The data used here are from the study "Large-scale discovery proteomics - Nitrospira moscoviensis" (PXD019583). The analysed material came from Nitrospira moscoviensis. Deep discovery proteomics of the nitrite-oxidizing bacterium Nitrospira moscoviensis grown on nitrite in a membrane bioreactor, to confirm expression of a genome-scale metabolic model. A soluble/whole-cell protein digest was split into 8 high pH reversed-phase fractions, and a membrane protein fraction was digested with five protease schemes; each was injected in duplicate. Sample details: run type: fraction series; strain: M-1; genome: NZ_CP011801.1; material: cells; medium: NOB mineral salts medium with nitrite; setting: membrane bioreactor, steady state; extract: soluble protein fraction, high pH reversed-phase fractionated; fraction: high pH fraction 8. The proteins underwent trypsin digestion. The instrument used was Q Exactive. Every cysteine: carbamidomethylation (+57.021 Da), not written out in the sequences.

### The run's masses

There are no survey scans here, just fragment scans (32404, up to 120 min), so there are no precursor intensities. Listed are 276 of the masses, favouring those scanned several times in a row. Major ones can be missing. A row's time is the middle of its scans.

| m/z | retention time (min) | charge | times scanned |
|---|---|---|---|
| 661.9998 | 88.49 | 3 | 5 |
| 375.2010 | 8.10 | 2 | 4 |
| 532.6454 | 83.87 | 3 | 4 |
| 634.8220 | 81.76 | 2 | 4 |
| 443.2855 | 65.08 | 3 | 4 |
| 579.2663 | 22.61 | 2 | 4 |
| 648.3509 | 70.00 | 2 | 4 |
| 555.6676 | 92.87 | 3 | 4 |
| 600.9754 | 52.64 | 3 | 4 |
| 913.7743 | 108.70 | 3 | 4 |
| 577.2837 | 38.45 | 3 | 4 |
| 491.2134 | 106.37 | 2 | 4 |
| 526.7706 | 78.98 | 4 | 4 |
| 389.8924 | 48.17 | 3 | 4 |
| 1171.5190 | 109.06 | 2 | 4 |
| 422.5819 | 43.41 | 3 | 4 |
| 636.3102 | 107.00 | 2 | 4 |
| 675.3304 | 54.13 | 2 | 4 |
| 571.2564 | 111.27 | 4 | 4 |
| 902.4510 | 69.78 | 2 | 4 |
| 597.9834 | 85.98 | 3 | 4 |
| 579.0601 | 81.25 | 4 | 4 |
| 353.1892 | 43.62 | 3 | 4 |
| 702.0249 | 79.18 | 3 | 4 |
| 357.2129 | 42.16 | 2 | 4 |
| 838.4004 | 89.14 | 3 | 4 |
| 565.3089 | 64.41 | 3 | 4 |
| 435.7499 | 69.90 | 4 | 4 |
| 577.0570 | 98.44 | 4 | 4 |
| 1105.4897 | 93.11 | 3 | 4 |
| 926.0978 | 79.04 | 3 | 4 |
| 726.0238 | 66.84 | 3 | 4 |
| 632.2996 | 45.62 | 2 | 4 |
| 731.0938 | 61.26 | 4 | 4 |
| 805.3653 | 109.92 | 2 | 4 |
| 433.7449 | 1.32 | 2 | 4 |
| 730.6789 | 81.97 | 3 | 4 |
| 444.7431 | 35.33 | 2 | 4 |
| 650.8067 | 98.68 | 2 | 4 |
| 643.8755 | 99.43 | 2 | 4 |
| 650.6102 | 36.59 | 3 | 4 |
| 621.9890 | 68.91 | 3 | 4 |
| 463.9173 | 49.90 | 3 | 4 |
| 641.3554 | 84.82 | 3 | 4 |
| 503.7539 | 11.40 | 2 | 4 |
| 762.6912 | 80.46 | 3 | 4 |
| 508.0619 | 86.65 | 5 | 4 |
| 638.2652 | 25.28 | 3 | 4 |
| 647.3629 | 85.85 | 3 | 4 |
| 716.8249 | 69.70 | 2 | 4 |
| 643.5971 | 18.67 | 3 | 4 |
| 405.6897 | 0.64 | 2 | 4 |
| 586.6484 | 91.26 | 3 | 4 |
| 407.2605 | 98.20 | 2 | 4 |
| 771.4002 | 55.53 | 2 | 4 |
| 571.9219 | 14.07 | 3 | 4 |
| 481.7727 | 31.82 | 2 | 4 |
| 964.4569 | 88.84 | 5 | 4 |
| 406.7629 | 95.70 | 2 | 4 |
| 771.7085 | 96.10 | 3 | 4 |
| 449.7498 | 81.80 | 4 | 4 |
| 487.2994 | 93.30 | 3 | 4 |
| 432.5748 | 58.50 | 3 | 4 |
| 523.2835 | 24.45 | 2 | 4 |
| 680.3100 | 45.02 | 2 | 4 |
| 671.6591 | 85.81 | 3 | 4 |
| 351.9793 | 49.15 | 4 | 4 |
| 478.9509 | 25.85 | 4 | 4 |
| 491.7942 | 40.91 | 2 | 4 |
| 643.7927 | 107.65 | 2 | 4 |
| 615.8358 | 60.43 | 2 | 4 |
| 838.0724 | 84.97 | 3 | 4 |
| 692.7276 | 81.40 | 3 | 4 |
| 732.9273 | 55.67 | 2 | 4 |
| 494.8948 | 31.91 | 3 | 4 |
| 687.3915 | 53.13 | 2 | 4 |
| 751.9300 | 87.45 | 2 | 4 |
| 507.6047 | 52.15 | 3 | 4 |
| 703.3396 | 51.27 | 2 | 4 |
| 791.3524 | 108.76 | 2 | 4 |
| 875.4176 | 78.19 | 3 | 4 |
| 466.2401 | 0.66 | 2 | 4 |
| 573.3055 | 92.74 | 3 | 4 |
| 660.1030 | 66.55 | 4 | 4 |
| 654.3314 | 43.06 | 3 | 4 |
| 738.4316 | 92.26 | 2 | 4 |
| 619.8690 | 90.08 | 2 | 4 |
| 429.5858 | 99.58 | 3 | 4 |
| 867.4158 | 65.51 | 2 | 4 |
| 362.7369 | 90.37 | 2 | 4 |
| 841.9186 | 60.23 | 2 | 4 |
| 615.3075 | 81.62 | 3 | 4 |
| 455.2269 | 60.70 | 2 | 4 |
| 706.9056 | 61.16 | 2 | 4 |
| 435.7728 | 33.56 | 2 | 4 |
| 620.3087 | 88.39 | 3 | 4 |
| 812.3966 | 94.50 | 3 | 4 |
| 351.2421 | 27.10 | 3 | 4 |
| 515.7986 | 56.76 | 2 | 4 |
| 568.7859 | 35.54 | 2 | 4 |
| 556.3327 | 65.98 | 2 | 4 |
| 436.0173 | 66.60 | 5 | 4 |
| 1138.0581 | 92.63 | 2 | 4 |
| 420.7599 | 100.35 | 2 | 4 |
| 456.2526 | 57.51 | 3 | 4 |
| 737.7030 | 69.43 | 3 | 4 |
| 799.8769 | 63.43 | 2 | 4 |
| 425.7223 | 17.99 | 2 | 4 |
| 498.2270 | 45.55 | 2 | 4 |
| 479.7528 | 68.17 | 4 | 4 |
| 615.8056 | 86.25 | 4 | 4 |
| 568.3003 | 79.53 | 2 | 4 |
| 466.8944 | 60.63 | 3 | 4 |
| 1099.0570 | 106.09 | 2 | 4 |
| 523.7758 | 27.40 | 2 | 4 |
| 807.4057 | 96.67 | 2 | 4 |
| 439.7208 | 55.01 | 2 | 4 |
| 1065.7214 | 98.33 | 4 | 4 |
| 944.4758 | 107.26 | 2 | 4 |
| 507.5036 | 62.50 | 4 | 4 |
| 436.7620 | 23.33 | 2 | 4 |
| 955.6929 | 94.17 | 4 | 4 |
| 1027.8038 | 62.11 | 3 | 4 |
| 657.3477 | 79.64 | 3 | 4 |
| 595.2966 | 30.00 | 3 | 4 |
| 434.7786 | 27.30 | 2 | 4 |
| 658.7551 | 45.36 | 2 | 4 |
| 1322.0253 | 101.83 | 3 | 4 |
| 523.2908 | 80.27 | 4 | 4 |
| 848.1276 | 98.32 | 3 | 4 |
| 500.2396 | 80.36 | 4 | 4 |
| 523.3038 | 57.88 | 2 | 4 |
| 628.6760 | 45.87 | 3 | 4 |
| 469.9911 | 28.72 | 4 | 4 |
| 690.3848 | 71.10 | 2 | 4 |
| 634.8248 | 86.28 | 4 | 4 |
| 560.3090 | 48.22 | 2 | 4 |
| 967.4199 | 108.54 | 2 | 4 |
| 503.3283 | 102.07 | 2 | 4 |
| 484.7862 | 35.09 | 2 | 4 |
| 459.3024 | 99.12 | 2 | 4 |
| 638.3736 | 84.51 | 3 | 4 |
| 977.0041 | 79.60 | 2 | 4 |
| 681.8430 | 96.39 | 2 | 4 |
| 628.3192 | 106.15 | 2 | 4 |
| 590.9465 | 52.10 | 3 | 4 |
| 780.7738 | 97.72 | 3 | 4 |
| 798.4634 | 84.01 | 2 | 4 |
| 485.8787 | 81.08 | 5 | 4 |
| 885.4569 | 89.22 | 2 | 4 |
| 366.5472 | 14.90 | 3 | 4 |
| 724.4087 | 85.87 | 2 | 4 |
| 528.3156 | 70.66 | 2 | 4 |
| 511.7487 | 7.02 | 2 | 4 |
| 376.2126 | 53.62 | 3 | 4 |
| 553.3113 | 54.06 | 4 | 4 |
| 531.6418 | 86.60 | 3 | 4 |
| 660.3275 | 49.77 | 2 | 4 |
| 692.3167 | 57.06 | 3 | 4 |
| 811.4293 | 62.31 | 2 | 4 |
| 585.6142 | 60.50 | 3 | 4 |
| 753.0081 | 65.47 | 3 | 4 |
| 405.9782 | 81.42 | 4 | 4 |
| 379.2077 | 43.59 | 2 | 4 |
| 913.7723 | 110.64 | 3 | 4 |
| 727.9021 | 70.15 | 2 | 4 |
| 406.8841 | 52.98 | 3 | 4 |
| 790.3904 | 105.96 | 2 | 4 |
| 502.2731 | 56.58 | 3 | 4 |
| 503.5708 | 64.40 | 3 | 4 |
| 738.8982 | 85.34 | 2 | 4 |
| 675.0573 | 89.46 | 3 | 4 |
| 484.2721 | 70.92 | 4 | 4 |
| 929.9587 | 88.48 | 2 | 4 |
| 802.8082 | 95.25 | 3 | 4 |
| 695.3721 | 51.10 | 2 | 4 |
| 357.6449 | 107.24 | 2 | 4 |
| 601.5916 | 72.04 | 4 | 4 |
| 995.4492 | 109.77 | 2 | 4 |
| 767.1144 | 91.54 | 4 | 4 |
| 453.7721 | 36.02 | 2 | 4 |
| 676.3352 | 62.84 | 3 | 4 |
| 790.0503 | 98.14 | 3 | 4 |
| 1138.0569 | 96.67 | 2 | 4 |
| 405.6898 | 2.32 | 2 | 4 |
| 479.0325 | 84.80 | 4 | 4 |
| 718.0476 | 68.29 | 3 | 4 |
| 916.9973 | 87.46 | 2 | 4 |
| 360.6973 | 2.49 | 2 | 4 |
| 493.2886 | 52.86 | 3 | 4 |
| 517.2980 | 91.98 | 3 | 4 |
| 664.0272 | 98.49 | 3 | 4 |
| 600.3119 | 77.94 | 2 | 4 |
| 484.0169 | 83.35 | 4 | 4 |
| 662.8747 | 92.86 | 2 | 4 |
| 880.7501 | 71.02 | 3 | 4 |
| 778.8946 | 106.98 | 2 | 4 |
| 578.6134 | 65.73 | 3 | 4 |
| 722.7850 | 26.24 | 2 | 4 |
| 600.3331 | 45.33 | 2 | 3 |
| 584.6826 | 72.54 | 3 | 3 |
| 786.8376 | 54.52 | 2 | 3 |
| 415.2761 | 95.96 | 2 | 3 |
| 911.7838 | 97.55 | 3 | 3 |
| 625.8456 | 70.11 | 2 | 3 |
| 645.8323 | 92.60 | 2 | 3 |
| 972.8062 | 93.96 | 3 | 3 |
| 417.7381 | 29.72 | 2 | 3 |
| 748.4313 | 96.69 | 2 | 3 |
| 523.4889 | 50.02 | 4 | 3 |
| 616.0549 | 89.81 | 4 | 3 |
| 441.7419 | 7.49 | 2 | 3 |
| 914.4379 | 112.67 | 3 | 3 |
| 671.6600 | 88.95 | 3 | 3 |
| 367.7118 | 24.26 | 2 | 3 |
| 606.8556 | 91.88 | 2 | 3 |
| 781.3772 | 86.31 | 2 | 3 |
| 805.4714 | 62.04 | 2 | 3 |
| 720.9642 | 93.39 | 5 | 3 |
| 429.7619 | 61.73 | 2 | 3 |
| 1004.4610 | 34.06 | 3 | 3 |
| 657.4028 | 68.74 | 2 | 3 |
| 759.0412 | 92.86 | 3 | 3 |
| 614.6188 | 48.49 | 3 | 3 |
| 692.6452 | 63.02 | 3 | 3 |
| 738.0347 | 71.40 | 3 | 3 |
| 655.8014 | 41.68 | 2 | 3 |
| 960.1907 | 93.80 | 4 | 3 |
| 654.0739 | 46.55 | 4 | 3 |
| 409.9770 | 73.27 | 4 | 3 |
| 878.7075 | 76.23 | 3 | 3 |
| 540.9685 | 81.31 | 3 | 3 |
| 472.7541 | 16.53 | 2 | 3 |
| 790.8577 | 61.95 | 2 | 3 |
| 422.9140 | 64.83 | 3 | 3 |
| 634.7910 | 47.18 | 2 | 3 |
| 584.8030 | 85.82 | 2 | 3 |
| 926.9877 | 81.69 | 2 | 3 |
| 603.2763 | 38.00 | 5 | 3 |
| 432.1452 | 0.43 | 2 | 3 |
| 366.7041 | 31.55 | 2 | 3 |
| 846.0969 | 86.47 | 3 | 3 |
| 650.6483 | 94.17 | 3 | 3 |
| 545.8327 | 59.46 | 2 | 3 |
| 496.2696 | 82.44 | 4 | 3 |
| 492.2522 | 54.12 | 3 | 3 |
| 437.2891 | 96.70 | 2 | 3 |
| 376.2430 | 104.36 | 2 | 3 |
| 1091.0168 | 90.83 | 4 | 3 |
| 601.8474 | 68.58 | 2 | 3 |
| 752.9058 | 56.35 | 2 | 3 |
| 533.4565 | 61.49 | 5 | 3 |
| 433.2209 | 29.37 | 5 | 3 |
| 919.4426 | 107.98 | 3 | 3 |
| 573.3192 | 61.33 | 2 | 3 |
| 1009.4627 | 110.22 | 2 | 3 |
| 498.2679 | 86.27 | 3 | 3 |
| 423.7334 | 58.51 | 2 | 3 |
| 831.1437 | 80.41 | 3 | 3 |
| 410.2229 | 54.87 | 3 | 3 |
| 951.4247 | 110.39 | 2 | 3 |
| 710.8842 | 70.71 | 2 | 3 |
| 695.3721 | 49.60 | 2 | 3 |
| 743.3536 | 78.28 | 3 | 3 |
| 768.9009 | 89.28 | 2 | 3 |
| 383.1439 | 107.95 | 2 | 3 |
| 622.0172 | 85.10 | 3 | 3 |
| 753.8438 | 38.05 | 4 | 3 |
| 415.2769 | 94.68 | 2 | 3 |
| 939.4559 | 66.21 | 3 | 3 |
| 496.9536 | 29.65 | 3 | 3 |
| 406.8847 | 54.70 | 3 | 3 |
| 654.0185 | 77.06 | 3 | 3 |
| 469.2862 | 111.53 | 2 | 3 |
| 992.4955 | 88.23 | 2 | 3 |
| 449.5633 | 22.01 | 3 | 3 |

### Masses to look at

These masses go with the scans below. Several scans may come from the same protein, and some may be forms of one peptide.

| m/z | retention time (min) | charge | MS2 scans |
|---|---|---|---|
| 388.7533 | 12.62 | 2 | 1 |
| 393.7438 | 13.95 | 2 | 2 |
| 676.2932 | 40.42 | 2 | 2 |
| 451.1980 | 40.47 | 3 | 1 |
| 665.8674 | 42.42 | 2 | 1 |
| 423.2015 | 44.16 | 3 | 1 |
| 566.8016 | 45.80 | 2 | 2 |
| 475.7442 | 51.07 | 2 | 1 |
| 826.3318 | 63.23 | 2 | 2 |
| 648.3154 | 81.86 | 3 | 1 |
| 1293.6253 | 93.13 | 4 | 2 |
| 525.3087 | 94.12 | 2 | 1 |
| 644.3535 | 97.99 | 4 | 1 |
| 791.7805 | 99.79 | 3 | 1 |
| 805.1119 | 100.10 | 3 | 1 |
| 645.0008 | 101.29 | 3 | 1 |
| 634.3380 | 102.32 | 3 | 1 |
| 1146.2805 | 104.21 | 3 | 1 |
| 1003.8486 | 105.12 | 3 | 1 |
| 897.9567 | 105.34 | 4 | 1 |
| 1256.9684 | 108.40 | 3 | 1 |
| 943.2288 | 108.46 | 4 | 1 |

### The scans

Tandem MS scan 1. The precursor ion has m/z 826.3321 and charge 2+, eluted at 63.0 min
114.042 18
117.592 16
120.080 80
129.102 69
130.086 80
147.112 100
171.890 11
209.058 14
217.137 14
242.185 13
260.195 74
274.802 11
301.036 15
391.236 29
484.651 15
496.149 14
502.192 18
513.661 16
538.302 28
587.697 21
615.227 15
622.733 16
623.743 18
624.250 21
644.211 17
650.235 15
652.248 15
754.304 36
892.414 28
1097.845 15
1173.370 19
Annotated peaks: none
Potential peptides: no confident match

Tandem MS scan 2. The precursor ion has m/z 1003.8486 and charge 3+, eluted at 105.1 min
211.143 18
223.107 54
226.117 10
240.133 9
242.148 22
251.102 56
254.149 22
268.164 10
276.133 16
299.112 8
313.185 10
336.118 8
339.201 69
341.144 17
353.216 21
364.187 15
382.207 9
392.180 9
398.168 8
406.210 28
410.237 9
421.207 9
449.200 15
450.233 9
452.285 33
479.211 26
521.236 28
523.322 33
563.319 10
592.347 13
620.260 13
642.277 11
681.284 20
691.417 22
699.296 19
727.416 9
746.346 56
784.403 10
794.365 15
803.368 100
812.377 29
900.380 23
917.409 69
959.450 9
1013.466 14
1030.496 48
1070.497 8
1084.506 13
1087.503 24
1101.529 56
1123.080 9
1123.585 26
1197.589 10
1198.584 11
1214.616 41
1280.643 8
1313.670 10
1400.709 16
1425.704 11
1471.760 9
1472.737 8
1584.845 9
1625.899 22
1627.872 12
Annotated peaks: y3 +CVK 406.210 | y4 +D 521.236 | y6 +PQ 746.346 | y7 +G 803.368 | y8 +N 917.409 | y9 +L 1030.496 | y10 +A 1101.529 | y11 +I 1214.616 | y12 +V 1313.670 | y13 +S 1400.709 | y14 +A 1471.760 | y15 +I 1584.845 | b2 +SY 251.102 | b3 +L 364.187 | b4 +D 479.211 | b5 +Y 642.277 | b6 +G 699.296 | b7 +I 812.377 | b8 +F 959.450 | b9 +Q 1087.503 | b12 +PIQ 1425.704 | y8-NH3 900.380 | y9-NH3 1013.466 | y10-NH3 1084.506 | y11-NH3 1197.589 | y15-NH3++ 784.403 | b6-H2O 681.284 | b7-H2O 794.365 | a2 223.107 | int. PI 211.143 | int. QP 226.117 | int. IQ 242.148 | int. FQ 276.133 | int. QIA 313.185 | int. DYG 336.118 | int. QPI 339.201 | int. PQD 341.144 | int. LNGP 382.207 | int. YLD 392.180 | int. GPQD 398.168 | int. LDYG 449.200 | int. PIQI 452.285 | int. PIQIA 523.322 | y11-NH3 M+1 1198.584
Potential peptides:
1. SYLDYGIFQPIQIASVIALNGPQDCVK (prob. 99%)
Protein: Putative aminotransferase, PLP-dependent (yfdZ, A0A0K2GIQ6)

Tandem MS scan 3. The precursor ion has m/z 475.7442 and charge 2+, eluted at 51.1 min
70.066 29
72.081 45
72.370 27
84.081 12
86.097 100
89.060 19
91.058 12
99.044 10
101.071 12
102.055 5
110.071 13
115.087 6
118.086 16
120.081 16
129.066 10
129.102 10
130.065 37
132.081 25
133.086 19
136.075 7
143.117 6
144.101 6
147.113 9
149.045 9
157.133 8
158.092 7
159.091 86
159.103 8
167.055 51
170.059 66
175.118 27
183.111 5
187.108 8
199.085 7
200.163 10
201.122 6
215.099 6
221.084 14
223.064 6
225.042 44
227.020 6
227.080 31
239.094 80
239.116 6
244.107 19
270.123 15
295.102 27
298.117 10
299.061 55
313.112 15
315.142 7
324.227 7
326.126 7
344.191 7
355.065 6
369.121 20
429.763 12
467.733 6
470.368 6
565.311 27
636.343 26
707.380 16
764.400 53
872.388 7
Annotated peaks: y1 +R 175.118 | y5 565.311 | y6 +A 636.343 | y7 +A 707.380 | y8 +G 764.400 | b2 +WG 244.107 | b3 +A 315.142 | y1-NH3 158.092 | y3-NH3 344.191 | imm. V 72.081 | imm. F 120.081 | imm. W 159.091
Potential peptides:
1. WGAAGFSVR (prob. 99%)
Protein: VanZ-like domain-containing protein (NITMOv2_3742, A0A0K2GGP0)

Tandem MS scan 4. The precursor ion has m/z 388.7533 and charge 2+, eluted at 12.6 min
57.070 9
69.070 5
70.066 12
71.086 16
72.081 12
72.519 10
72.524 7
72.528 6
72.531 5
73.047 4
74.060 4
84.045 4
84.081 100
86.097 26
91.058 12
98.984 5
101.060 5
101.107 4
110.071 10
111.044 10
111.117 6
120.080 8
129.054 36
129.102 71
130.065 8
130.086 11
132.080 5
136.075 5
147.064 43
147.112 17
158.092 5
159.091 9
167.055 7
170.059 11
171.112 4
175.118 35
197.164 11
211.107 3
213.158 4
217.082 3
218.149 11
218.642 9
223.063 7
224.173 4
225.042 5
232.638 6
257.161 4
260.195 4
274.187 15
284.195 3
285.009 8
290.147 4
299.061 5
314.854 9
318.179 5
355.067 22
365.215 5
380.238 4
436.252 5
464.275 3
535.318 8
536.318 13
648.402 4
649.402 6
Annotated peaks: y1 +K 147.112 | y2 +A 218.149 | y3 +F 365.215 | y4 +A 436.252 | y5 +V 535.318 | y6 +I 648.402 | y1-H2O 129.102 | y1-NH3 130.086 | b2-H2O 224.173 | a1 101.107 | parent-NH3++ 380.238 | imm. V 72.081 | imm. K-NH3 84.081 | imm. L/I 86.097 | imm. F 120.080
Potential peptides:
1. KIVAFAK (prob. 99%)
Protein: Putative aminotransferase, PLP-dependent (yfdZ, A0A0K2GIQ6)

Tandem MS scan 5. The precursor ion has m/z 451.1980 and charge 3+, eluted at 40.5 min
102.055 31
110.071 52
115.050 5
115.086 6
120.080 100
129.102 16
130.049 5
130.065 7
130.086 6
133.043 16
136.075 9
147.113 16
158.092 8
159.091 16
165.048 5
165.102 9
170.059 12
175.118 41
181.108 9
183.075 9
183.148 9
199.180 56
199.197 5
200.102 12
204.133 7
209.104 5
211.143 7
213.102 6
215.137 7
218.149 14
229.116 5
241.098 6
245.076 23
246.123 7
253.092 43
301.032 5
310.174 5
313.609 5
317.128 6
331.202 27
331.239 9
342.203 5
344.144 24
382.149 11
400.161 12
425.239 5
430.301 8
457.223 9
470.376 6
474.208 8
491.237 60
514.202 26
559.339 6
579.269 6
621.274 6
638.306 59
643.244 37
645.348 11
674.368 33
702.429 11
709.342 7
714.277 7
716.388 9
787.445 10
Annotated peaks: y1 +R 175.118 | y4 +CGV 491.237 | y4++ 246.123 | y5 +F 638.306 | y6 +A 709.342 | b2 +HD 253.092 | b3 +F 400.161 | b4 +N 514.202 | b5 +E 643.244 | b6 +A 714.277 | y1-NH3 158.092 | y4-NH3 474.208 | y5-NH3 621.274 | b3-H2O 382.149 | b5-NH3++ 313.609 | int. CGV 317.128 | imm. E 102.055 | imm. H 110.071 | imm. F 120.080 | imm. C(cam) 133.043
Potential peptides:
1. HDFNEAFCGVR (prob. 99%)
Protein: NmrA-like family domain-containing protein 1 (NMRAL, A0A0K2GHQ7)
Probably mixed in: LIDEVLAK (2+), giving y1 147.113 | y2 218.149 | b3 342.203 | y4 430.301 | y5 559.339 | y6 674.368

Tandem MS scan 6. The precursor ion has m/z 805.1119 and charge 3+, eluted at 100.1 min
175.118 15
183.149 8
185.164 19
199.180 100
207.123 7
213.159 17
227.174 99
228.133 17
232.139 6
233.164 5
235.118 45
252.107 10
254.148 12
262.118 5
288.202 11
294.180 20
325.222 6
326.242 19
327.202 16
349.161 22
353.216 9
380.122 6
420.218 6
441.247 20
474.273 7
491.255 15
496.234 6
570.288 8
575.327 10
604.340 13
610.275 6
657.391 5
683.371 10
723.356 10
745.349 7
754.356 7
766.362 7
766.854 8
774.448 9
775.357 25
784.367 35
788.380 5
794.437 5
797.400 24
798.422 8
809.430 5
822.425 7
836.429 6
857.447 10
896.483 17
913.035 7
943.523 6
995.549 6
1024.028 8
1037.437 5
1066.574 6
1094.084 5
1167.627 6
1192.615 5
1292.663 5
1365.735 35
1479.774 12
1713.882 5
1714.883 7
Annotated peaks: y2 +FK 294.180 | y3 +F 441.247 | y4 +E 570.288 | y5 +L 683.371 | y7 +VN 896.483 | y8 +V 995.549 | y10 +TA 1167.627 | y12 +PT 1365.735 | y13 +N 1479.774 | y15 +PH 1713.882 | y15++ 857.447 | y19++ 1094.084 | b2 +IL 227.174 | b3 +V 326.242 | a2 199.180 | int. LV-CO 185.164 | int. PH-CO 207.123 | int. LV 213.159 | int. IN 228.133 | int. PH 235.118 | int. HN 252.107 | int. NF 262.118 | int. VIN 327.202 | int. PHN 349.161 | y15 M+1 1714.883
Potential peptides:
1. ILVINFPHNPTTAVVNLEFFK (prob. 99%)
Protein: Putative aminotransferase, PLP-dependent (yfdZ, A0A0K2GIQ6)

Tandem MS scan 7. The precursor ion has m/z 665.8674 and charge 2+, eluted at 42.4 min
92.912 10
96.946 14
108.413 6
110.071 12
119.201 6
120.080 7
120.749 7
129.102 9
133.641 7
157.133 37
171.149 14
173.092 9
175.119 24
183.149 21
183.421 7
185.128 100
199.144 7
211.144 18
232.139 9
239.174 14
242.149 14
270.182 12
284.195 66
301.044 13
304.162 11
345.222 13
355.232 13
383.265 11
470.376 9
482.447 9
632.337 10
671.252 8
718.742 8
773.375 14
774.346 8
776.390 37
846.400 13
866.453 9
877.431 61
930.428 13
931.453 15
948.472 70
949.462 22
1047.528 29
Annotated peaks: y1 +R 175.119 | y2 +G 232.139 | y3 +L 345.222 | y6 +GTE 632.337 | y8 +GS 776.390 | y9 +T 877.431 | y10 +A 948.472 | y11 +V 1047.528 | b2 +AL 185.128 | b3 +V 284.195 | b4 +V 383.265 | y10-NH3 931.453 | a2 157.133 | int. VV-CO 171.149 | int. AT 173.092 | int. VV 199.144 | int. VVA 270.182
Potential peptides:
1. ALVVATGSGTELGR (prob. 99%)
Protein: Calcium-transporting ATPase (yloB, A0A0K2GI47)

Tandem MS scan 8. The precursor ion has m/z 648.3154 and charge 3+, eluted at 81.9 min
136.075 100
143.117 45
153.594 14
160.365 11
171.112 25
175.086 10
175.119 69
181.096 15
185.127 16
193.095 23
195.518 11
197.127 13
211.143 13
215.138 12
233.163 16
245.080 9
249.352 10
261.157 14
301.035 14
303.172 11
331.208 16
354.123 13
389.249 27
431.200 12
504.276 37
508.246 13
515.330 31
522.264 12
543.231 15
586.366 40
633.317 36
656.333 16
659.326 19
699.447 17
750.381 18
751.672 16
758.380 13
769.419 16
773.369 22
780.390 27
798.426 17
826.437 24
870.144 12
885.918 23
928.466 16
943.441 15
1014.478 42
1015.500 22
Annotated peaks: y1 +R 175.119 | y3 +LT 389.249 | y4 +D 504.276 | y5 +E 633.317 | y6 +F 780.390 | y14++ 885.918 | b2 +GI 171.112 | b9 1014.478 | a2 143.117
Potential peptides:
1. GIELRQDSDFFEDLTR via the M+2 peak (prob. 90%)
Protein: Putative aminotransferase, PLP-dependent (yfdZ, A0A0K2GIQ6)

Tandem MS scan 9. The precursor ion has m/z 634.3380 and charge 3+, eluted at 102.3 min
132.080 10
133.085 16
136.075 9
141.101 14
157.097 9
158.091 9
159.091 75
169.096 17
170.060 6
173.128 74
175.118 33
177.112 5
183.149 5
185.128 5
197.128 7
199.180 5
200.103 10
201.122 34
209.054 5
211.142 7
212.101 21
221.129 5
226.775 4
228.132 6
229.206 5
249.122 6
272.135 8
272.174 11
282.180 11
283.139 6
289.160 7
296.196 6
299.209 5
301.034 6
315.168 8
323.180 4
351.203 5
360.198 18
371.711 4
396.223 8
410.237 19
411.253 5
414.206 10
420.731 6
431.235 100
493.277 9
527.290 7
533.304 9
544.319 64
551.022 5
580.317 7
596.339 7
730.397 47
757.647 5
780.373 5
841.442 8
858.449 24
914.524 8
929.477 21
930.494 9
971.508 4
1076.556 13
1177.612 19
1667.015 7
Annotated peaks: y1 +R 175.118 | y2 +N 289.160 | y3 +A 360.198 | y4 +A 431.235 | y5 +L 544.319 | y6 +W 730.397 | y7 +Q 858.449 | y9 +FA 1076.556 | y10 +T 1177.612 | b2 +SL 201.122 | b3 +N 315.168 | b6 +PAL 596.339 | y1-NH3 158.091 | y2-NH3 272.135 | y4-NH3 414.206 | y5-NH3 527.290 | a2 173.128 | int. PA-CO 141.101 | int. PA 169.096 | int. AL 185.128 | int. AQ 200.103 | int. NP 212.101 | int. TF-CO 221.129 | int. LN 228.132 | int. TF 249.122 | int. PAL 282.180 | int. NPA 283.139 | int. LNPA 396.223 | int. PALQ 410.237 | imm. W 159.091
Potential peptides:
1. SLNPALQTFAQWLAANR (prob. 99%)
Protein: NmrA-like family domain-containing protein 1 (NMRAL, A0A0K2GHQ7)

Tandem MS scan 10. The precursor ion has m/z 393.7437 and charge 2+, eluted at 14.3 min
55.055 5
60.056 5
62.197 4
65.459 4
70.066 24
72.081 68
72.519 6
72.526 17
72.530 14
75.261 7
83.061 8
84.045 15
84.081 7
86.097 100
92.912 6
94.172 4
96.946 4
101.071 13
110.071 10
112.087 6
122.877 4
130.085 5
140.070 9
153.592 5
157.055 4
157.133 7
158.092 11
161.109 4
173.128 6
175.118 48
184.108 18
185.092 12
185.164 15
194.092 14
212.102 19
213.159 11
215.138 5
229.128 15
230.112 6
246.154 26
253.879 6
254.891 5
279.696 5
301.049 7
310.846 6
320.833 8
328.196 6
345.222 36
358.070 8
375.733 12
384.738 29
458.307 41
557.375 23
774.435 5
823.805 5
Annotated peaks: y1 +R 175.118 | y2 +A 246.154 | y3 +V 345.222 | y4 +I 458.307 | y5 +V 557.375 | b2 +QT 230.112 | y1-NH3 158.092 | y2-NH3 229.128 | y3-NH3 328.196 | b2-H2O 212.102 | a1 101.071 | parent-H2O++ 384.738 | int. VI-CO 185.164 | int. VI 213.159 | imm. V 72.081 | imm. Q-NH3 84.045 | imm. L/I 86.097 | imm. R-NH3 112.087
Potential peptides:
1. QTVIVAR (prob. 99%)
Protein: Putative Uroporphyrinogen III synthase HemD (NITMOv2_4528, A0A0K2GJX4)

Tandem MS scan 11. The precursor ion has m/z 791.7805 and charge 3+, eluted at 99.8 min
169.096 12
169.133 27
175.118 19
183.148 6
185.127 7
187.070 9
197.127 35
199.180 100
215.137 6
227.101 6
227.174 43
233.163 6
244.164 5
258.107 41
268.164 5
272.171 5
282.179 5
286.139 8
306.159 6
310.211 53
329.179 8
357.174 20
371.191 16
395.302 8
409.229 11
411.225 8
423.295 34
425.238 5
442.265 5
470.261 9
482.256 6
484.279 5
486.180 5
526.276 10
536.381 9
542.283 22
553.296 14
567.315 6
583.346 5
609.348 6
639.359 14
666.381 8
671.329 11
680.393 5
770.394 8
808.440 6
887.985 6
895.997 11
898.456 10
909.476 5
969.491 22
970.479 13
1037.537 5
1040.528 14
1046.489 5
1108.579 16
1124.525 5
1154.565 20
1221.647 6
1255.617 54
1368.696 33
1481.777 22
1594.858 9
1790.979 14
Annotated peaks: y1 +R 175.118 | y2 +M 306.159 | y4 +HV 542.283 | y5 +E 671.329 | y6 +V 770.394 | y7 +Q 898.456 | y8 +A 969.491 | y9 +A 1040.528 | y10 +N 1154.565 | y11 +T 1255.617 | y12 +I 1368.696 | y13 +L 1481.777 | y14 +L 1594.858 | y16 +PV 1790.979 | y16++ 895.997 | b2 +II 227.174 | b5 +AGE 484.279 | b6 +V 583.346 | b7 +P 680.393 | a2 199.180 | int. VP-CO 169.133 | int. IA 185.127 | int. GE 187.070 | int. VP 197.127 | int. IT 215.137 | int. AGE 258.107 | int. GEV 286.139 | int. PVL 310.211 | int. ITN 329.179 | int. QVE 357.174 | int. IAGE 371.191 | int. PVLL 423.295 | int. EVPV 425.238 | int. LITN 442.265 | int. PVLLI 536.381
Potential peptides:
1. IIAGEVPVLLITNAAQVEHVMR (prob. 99%)
Protein: Putative Uroporphyrinogen III synthase HemD (NITMOv2_4528, A0A0K2GJX4)

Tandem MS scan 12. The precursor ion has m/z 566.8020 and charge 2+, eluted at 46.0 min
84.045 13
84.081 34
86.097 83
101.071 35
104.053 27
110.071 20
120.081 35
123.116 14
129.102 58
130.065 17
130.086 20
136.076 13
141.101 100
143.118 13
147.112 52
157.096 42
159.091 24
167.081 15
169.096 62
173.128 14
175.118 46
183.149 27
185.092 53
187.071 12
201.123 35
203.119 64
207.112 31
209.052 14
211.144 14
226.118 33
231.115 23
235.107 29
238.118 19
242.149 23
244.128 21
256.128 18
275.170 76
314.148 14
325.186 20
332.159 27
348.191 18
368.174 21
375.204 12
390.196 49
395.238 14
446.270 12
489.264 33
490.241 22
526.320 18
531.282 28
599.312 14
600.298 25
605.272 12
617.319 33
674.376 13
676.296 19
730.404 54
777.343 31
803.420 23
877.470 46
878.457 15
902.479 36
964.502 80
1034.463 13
Annotated peaks: y1 +K 147.112 | y3 +GA 275.170 | y4 +D 390.196 | y5 +V 489.264 | y6 +Q 617.319 | y7 +L 730.404 | y8 +F 877.470 | y9 +S 964.502 | y10++ +P 531.282 | b2 +AP 169.096 | b3 +S 256.128 | y1-H2O 129.102 | y1-NH3 130.086 | y2-NH3 201.123 | y6-H2O 599.312 | y6-NH3 600.298 | b3-H2O 238.118 | a2 141.101 | int. PS-CO 157.096 | int. PS-H2O 167.081 | int. PS 185.092 | int. SF-CO 207.112 | int. SF 235.107 | int. LQ 242.149 | int. PSF-H2O 314.148 | int. PSF 332.159 | int. SFL 348.191 | imm. Q-NH3 84.045 | imm. K-NH3 84.081 | imm. L/I 86.097 | imm. Q 101.071 | imm. F 120.081
Potential peptides:
1. APSFLQVDGAK (prob. 99%)
Protein: Putative aminotransferase, PLP-dependent (yfdZ, A0A0K2GIQ6)

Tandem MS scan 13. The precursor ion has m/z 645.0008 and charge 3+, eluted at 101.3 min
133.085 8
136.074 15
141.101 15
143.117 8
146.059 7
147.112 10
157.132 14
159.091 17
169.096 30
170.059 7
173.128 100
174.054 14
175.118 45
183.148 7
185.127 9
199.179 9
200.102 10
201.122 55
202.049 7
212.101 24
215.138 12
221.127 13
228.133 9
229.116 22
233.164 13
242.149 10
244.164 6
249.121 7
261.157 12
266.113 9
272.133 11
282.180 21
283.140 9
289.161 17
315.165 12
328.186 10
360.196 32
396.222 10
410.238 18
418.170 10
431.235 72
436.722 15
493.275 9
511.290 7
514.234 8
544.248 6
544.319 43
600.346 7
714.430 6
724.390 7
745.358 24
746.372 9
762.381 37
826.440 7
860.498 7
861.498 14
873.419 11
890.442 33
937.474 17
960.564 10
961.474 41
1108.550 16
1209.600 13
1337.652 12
Against scan 9, the neutral mass is about 31.99 Da heavier. Shared peaks include that scan's b2, b3, y1, y2, y3, y4 and y5. Shifted by that mass: scan 9's y6 to 762.381, y7 to 890.442, y9 to 1108.550, y10 to 1209.600.
Annotated peaks: y1 +R 175.118 | y2 +N 289.161 | y3 +A 360.196 | y4 +A 431.235 | y5 +L 544.319 | y6 +W[+31.9898] 762.381 | y7 +Q 890.442 | y8 +A 961.474 | y9 +F 1108.550 | y10 +T 1209.600 | y11 +Q 1337.652 | b2 +SL 201.122 | b3 +N 315.165 | b7 724.390 | y2-NH3 272.133 | y6-NH3 745.358 | y7-NH3 873.419 | a2 173.128 | int. PA-CO 141.101 | int. AL-CO 157.132 | int. PA 169.096 | int. AL 185.127 | int. AQ 200.102 | int. NP 212.101 | int. TF-CO 221.127 | int. LN 228.133 | int. LQ 242.149 | int. TF 249.121 | int. PAL 282.180 | int. NPA 283.140 | int. LNPA 396.222 | int. PALQ 410.238 | int. AQW[+31.9898] 418.170 | imm. W 159.091
Potential peptides:
1. SLNPALQTFAQW[+31.9898]LAANR (prob. 90%)
Protein: NmrA-like family domain-containing protein 1 (NMRAL, A0A0K2GHQ7)

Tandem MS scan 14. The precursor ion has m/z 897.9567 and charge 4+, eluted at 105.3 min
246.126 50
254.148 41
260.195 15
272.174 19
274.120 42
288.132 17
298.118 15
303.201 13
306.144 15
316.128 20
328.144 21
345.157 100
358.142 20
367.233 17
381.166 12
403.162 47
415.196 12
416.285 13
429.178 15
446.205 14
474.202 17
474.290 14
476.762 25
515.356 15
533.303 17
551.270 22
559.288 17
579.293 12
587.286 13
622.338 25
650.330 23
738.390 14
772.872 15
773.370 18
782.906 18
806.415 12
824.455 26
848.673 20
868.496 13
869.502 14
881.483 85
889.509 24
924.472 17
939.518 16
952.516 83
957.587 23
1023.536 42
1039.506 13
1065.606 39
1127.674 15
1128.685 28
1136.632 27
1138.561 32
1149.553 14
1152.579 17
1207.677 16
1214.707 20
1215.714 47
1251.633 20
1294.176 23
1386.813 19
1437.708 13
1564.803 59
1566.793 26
Annotated peaks: y3 +GVK 303.201 | y4 +L 416.285 | y5 +V 515.356 | y8 +GHD 824.455 | y9 +G 881.483 | y10 +A 952.516 | y10++ 476.762 | y11 +L 1065.606 | y11++ 533.303 | y12 +A 1136.632 | y13 +A 1207.677 | y16 +PEM 1564.803 | y16++ 782.906 | y25++ 1294.176 | b3 +LAC 345.157 | b5 +LE 587.286 | b6 +W 773.370 | a5 559.288 | int. MAA 274.120 | int. PEM 358.142 | int. GHW 381.166 | int. CLE 403.162 | int. WLD 415.196 | int. PEMA 429.178 | int. ACLE 474.202
Potential peptides:
1. LACLEWLDPLYVAGHWVPEMAALAGGHDVLGVK via the M+1 peak (prob. 90%)
Protein: ABC-type transport system periplasmic binding protein (NITMOv2_1427, A0A0K2GAE3)

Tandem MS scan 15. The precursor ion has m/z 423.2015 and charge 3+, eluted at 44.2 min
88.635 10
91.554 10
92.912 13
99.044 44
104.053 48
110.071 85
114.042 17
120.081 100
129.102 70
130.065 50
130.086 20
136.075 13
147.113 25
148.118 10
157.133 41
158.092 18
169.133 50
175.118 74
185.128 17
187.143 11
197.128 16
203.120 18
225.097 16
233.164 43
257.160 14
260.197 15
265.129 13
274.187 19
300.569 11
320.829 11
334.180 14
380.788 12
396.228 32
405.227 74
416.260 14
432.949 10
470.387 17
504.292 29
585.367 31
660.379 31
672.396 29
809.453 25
Annotated peaks: none
Potential peptides: none found

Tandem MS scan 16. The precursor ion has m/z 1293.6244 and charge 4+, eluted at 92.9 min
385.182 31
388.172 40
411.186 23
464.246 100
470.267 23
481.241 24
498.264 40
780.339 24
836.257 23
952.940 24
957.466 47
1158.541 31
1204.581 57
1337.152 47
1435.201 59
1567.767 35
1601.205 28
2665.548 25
Annotated peaks: none
Potential peptides: no confident match

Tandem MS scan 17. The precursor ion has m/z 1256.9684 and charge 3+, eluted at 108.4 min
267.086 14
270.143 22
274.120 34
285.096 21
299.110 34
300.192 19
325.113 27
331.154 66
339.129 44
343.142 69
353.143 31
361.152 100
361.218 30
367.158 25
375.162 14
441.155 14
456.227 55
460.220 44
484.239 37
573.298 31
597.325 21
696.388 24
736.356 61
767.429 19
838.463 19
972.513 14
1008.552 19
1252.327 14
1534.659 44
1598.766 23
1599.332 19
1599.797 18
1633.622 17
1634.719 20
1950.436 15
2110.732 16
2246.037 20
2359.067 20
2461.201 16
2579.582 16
Annotated peaks: y3 +SVR 361.218 | y6 +YPD 736.356 | y13 1534.659 | b2 +IC 274.120 | b3 +S 361.152 | b5 +LV 573.298 | b3-H2O 343.142 | b4-H2O 456.227 | int. SLV 300.192 | int. CSLV 460.220 | int. PGVTE 484.239 | int. PGVTEI 597.325
Potential peptides:
1. ICSLVPGVTEIVAALGLAEQLVGISHECDYPDSVR via the M+1 peak (prob. 50%)
2. ICSLVPGVTEIVAALGLAEQ[+0.9840]LVGISHECDYPDSVR (prob. 10%)
Protein: ABC-type transport system periplasmic binding protein (NITMOv2_1427, A0A0K2GAE3), if the peptide is right

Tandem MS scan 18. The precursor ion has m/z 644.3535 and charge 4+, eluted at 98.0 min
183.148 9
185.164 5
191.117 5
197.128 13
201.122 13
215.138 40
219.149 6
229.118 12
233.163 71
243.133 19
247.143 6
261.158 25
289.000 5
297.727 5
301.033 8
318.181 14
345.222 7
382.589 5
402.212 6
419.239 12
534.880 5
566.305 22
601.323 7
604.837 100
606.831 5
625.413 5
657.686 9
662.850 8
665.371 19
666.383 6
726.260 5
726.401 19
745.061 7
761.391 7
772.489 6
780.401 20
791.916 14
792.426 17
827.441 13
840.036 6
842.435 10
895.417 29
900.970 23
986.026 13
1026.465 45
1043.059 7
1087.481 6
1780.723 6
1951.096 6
Annotated peaks: y3 +AVR 345.222 | y8 842.435 | y11++ +PLR 604.837 | y13++ +KD 726.401 | y14++ +M 791.916 | y15++ +A 827.441 | y16++ +F 900.970 | y18++ +GL 986.026 | y18+++ 657.686 | b2 +EL 243.133 | a2 215.138 | int. FLG 318.181
Potential peptides:
1. ELVFLGLFAMKDPLRPEAAEAVR via the M+2 peak (prob. 90%)
Protein: Calcium-transporting ATPase (yloB, A0A0K2GI47)

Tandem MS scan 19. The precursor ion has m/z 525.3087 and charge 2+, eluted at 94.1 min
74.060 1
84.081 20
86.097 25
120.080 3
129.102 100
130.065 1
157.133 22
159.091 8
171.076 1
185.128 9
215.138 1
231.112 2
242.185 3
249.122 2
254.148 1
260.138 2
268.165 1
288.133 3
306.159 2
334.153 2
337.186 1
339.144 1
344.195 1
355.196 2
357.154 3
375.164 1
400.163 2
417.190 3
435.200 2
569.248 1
Annotated peaks: none
Potential peptides: not identified

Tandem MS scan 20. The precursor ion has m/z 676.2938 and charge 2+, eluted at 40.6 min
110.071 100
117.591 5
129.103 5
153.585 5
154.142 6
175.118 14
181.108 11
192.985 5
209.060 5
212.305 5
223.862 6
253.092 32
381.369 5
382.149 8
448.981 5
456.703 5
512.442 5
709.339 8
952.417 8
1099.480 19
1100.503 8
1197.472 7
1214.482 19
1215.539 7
Same neutral mass as scan 5, at another charge and at about the same time. The peaks in common include that scan's b2, y1 and y6.
Annotated peaks: y1 +R 175.118 | y6 709.339 | y8 +NE 952.417 | y9 +F 1099.480 | b2 +HD 253.092 | y10-NH3 1197.472 | b3-H2O 382.149 | imm. H 110.071
Potential peptides:
1. HDFNEAFCGVR (prob. 90%)
Protein: NmrA-like family domain-containing protein 1 (NMRAL, A0A0K2GHQ7)

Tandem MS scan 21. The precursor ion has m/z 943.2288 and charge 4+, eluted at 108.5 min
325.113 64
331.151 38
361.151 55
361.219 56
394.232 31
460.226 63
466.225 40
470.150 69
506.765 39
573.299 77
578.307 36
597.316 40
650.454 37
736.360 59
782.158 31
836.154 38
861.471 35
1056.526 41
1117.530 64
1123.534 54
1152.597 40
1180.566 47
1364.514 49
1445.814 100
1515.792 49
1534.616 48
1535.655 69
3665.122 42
Annotated peaks: y3 +SVR 361.219 | y6 +YPD 736.360 | y13 1534.616 | b3 +ICS 361.151 | b5 +LV 573.299 | b10 1056.526 | int. PGVTEI 597.316
Potential peptides:
1. ICSLVPGVTEIVAALGLAEQLVGISHECDYPDSVR via the M+2 peak (prob. 60%)
Protein: ABC-type transport system periplasmic binding protein (NITMOv2_1427, A0A0K2GAE3), if the peptide is right

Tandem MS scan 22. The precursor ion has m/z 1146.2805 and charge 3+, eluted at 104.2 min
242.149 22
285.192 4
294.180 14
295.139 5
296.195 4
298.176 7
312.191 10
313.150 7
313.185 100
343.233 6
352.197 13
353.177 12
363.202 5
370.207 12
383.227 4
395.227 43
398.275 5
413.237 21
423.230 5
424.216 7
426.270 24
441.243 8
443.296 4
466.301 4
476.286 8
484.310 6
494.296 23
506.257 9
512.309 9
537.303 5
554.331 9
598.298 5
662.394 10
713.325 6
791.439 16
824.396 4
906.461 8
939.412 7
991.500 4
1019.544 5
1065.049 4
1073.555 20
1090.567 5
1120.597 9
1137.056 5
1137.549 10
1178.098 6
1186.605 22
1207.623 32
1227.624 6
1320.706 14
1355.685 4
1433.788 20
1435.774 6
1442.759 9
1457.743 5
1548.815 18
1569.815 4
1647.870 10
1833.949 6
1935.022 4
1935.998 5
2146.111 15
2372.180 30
Annotated peaks: y3 +PVK 343.233 | y5 +YR 662.394 | y6 +E 791.439 | y7 +D 906.461 | y8 +L 1019.544 | y9 +T 1120.597 | y10 +S 1207.623 | y11 +I 1320.706 | y12 +L 1433.788 | y13 +D 1548.815 | y14 +V 1647.870 | y15 +W 1833.949 | y16 +T 1935.022 | y18 +PN 2146.111 | y18++ 1073.555 | y20 +PE 2372.180 | y20++ 1186.605 | b3 +ALQ 313.185 | b4 +L 426.270 | b5 +Q 554.331 | y18-NH3++ 1065.049 | y20-NH3++ 1178.098 | y21-NH3++ 1227.624 | b5-NH3 537.303 | a3 285.192 | a4 398.275 | int. LQ 242.149 | int. PTL-H2O 294.180 | int. PNT-H2O 295.139 | int. TVP 298.176 | int. PTL 312.191 | int. PNT 313.150 | int. QLQ 370.207 | int. PTLT 413.237 | int. PNTWV 598.298 | int. PNTWVD 713.325
Potential peptides:
1. ALQLQPTLTVPEPNTWVDLISTLDEYRPVK (prob. 99%)
Protein: Putative Uroporphyrinogen III synthase HemD (NITMOv2_4528, A0A0K2GJX4)

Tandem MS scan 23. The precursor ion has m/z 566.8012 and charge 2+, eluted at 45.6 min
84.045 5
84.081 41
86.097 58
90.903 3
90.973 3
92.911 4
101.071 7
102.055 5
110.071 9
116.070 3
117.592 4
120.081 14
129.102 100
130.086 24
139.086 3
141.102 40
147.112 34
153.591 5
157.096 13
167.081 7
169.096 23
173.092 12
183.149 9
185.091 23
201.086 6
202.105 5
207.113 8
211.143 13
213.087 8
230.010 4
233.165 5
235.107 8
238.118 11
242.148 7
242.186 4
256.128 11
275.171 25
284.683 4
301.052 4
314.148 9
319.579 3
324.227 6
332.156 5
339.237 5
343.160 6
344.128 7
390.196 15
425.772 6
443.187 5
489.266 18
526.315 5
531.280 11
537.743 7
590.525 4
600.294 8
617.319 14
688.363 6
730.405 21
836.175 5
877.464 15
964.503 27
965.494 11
The same precursor as scan 12 and at about the same time. The peaks in common include scan 12's y3, y4, y5, y6, y7, y8, y9 and y10++.
Annotated peaks: y1 +K 147.112 | y3 +GA 275.171 | y4 +D 390.196 | y5 +V 489.266 | y6 +Q 617.319 | y7 +L 730.405 | y8 +F 877.464 | y9 +S 964.503 | y10++ +P 531.280 | b2 +AP 169.096 | b3 +S 256.128 | y1-H2O 129.102 | y1-NH3 130.086 | y6-NH3 600.294 | b3-H2O 238.118 | a2 141.102 | int. PS-CO 157.096 | int. PS-H2O 167.081 | int. PS 185.091 | int. SF-CO 207.113 | int. SF 235.107 | int. LQ 242.148 | int. PSF-H2O 314.148 | int. PSF 332.156 | int. QVD 343.160 | imm. Q-NH3 84.045 | imm. K-NH3 84.081 | imm. L/I 86.097 | imm. Q 101.071 | imm. F 120.081
Potential peptides:
1. APSFLQVDGAK (prob. 99%)
Protein: Putative aminotransferase, PLP-dependent (yfdZ, A0A0K2GIQ6)

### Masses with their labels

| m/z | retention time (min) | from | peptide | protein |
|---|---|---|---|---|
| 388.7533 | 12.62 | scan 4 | KIVAFAK | yfdZ |
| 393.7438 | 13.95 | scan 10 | QTVIVAR | Putative Uroporphyrinogen III synthase HemD (A0A0K2GJX4) |
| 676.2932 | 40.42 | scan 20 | HDFNEAFCGVR | NMRAL |
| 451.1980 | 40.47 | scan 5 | HDFNEAFCGVR | NMRAL |
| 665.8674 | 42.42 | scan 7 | ALVVATGSGTELGR | yloB |
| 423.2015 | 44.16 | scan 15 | no label | - |
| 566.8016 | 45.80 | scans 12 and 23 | APSFLQVDGAK | yfdZ |
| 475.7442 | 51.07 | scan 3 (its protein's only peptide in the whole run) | WGAAGFSVR | VanZ-like domain-containing protein (A0A0K2GGP0) (rests on one peptide) |
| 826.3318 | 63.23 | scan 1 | no label | - |
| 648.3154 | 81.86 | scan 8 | GIELRQDSDFFEDLTR via the M+2 peak | yfdZ |
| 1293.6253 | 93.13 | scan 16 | no label | - |
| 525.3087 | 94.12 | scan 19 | no label | - |
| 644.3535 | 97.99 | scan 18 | ELVFLGLFAMKDPLRPEAAEAVR via the M+2 peak | yloB |
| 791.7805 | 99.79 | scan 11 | IIAGEVPVLLITNAAQVEHVMR | Putative Uroporphyrinogen III synthase HemD (A0A0K2GJX4) |
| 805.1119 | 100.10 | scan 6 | ILVINFPHNPTTAVVNLEFFK | yfdZ |
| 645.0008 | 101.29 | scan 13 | SLNPALQTFAQW[+31.9898]LAANR | NMRAL |
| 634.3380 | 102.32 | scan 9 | SLNPALQTFAQWLAANR | NMRAL |
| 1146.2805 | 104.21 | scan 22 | ALQLQPTLTVPEPNTWVDLISTLDEYRPVK | Putative Uroporphyrinogen III synthase HemD (A0A0K2GJX4) |
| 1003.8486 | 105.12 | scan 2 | SYLDYGIFQPIQIASVIALNGPQDCVK | yfdZ |
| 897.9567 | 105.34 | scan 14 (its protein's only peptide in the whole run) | LACLEWLDPLYVAGHWVPEMAALAGGHDVLGVK via the M+1 peak | ABC-type transport system periplasmic binding protein (A0A0K2GAE3) (rests on one peptide) |
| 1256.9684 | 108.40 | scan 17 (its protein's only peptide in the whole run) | ICSLVPGVTEIVAALGLAEQLVGISHECDYPDSVR via the M+1 peak (uncertain) | ABC-type transport system periplasmic binding protein (A0A0K2GAE3), if the peptide is right (rests on one peptide) |
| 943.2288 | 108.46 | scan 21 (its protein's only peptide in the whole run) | ICSLVPGVTEIVAALGLAEQLVGISHECDYPDSVR via the M+2 peak (uncertain) | ABC-type transport system periplasmic binding protein (A0A0K2GAE3), if the peptide is right (rests on one peptide) |

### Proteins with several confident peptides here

- Scans 2, 4, 6, 8, 12 and 23: 5 peptides of Putative aminotransferase, PLP-dependent (yfdZ, A0A0K2GIQ6). These scans cover residues 145-160, 171-198, 220-230 and 268-294 of its 398 residues.
- Scans 5, 9, 13 and 20: 2 peptides of NmrA-like family domain-containing protein 1 (NMRAL, A0A0K2GHQ7). These scans cover residues 277-287 and 294-310 of its 316 residues.
- Scans 7 and 18: 2 peptides of Calcium-transporting ATPase (yloB, A0A0K2GI47). These scans cover residues 216-229 and 552-574 of its 924 residues.
- Scans 10, 11 and 22: 3 peptides of Putative Uroporphyrinogen III synthase HemD (NITMOv2_4528, A0A0K2GJX4). These scans cover residues 96-102, 112-141 and 192-213 of its 279 residues.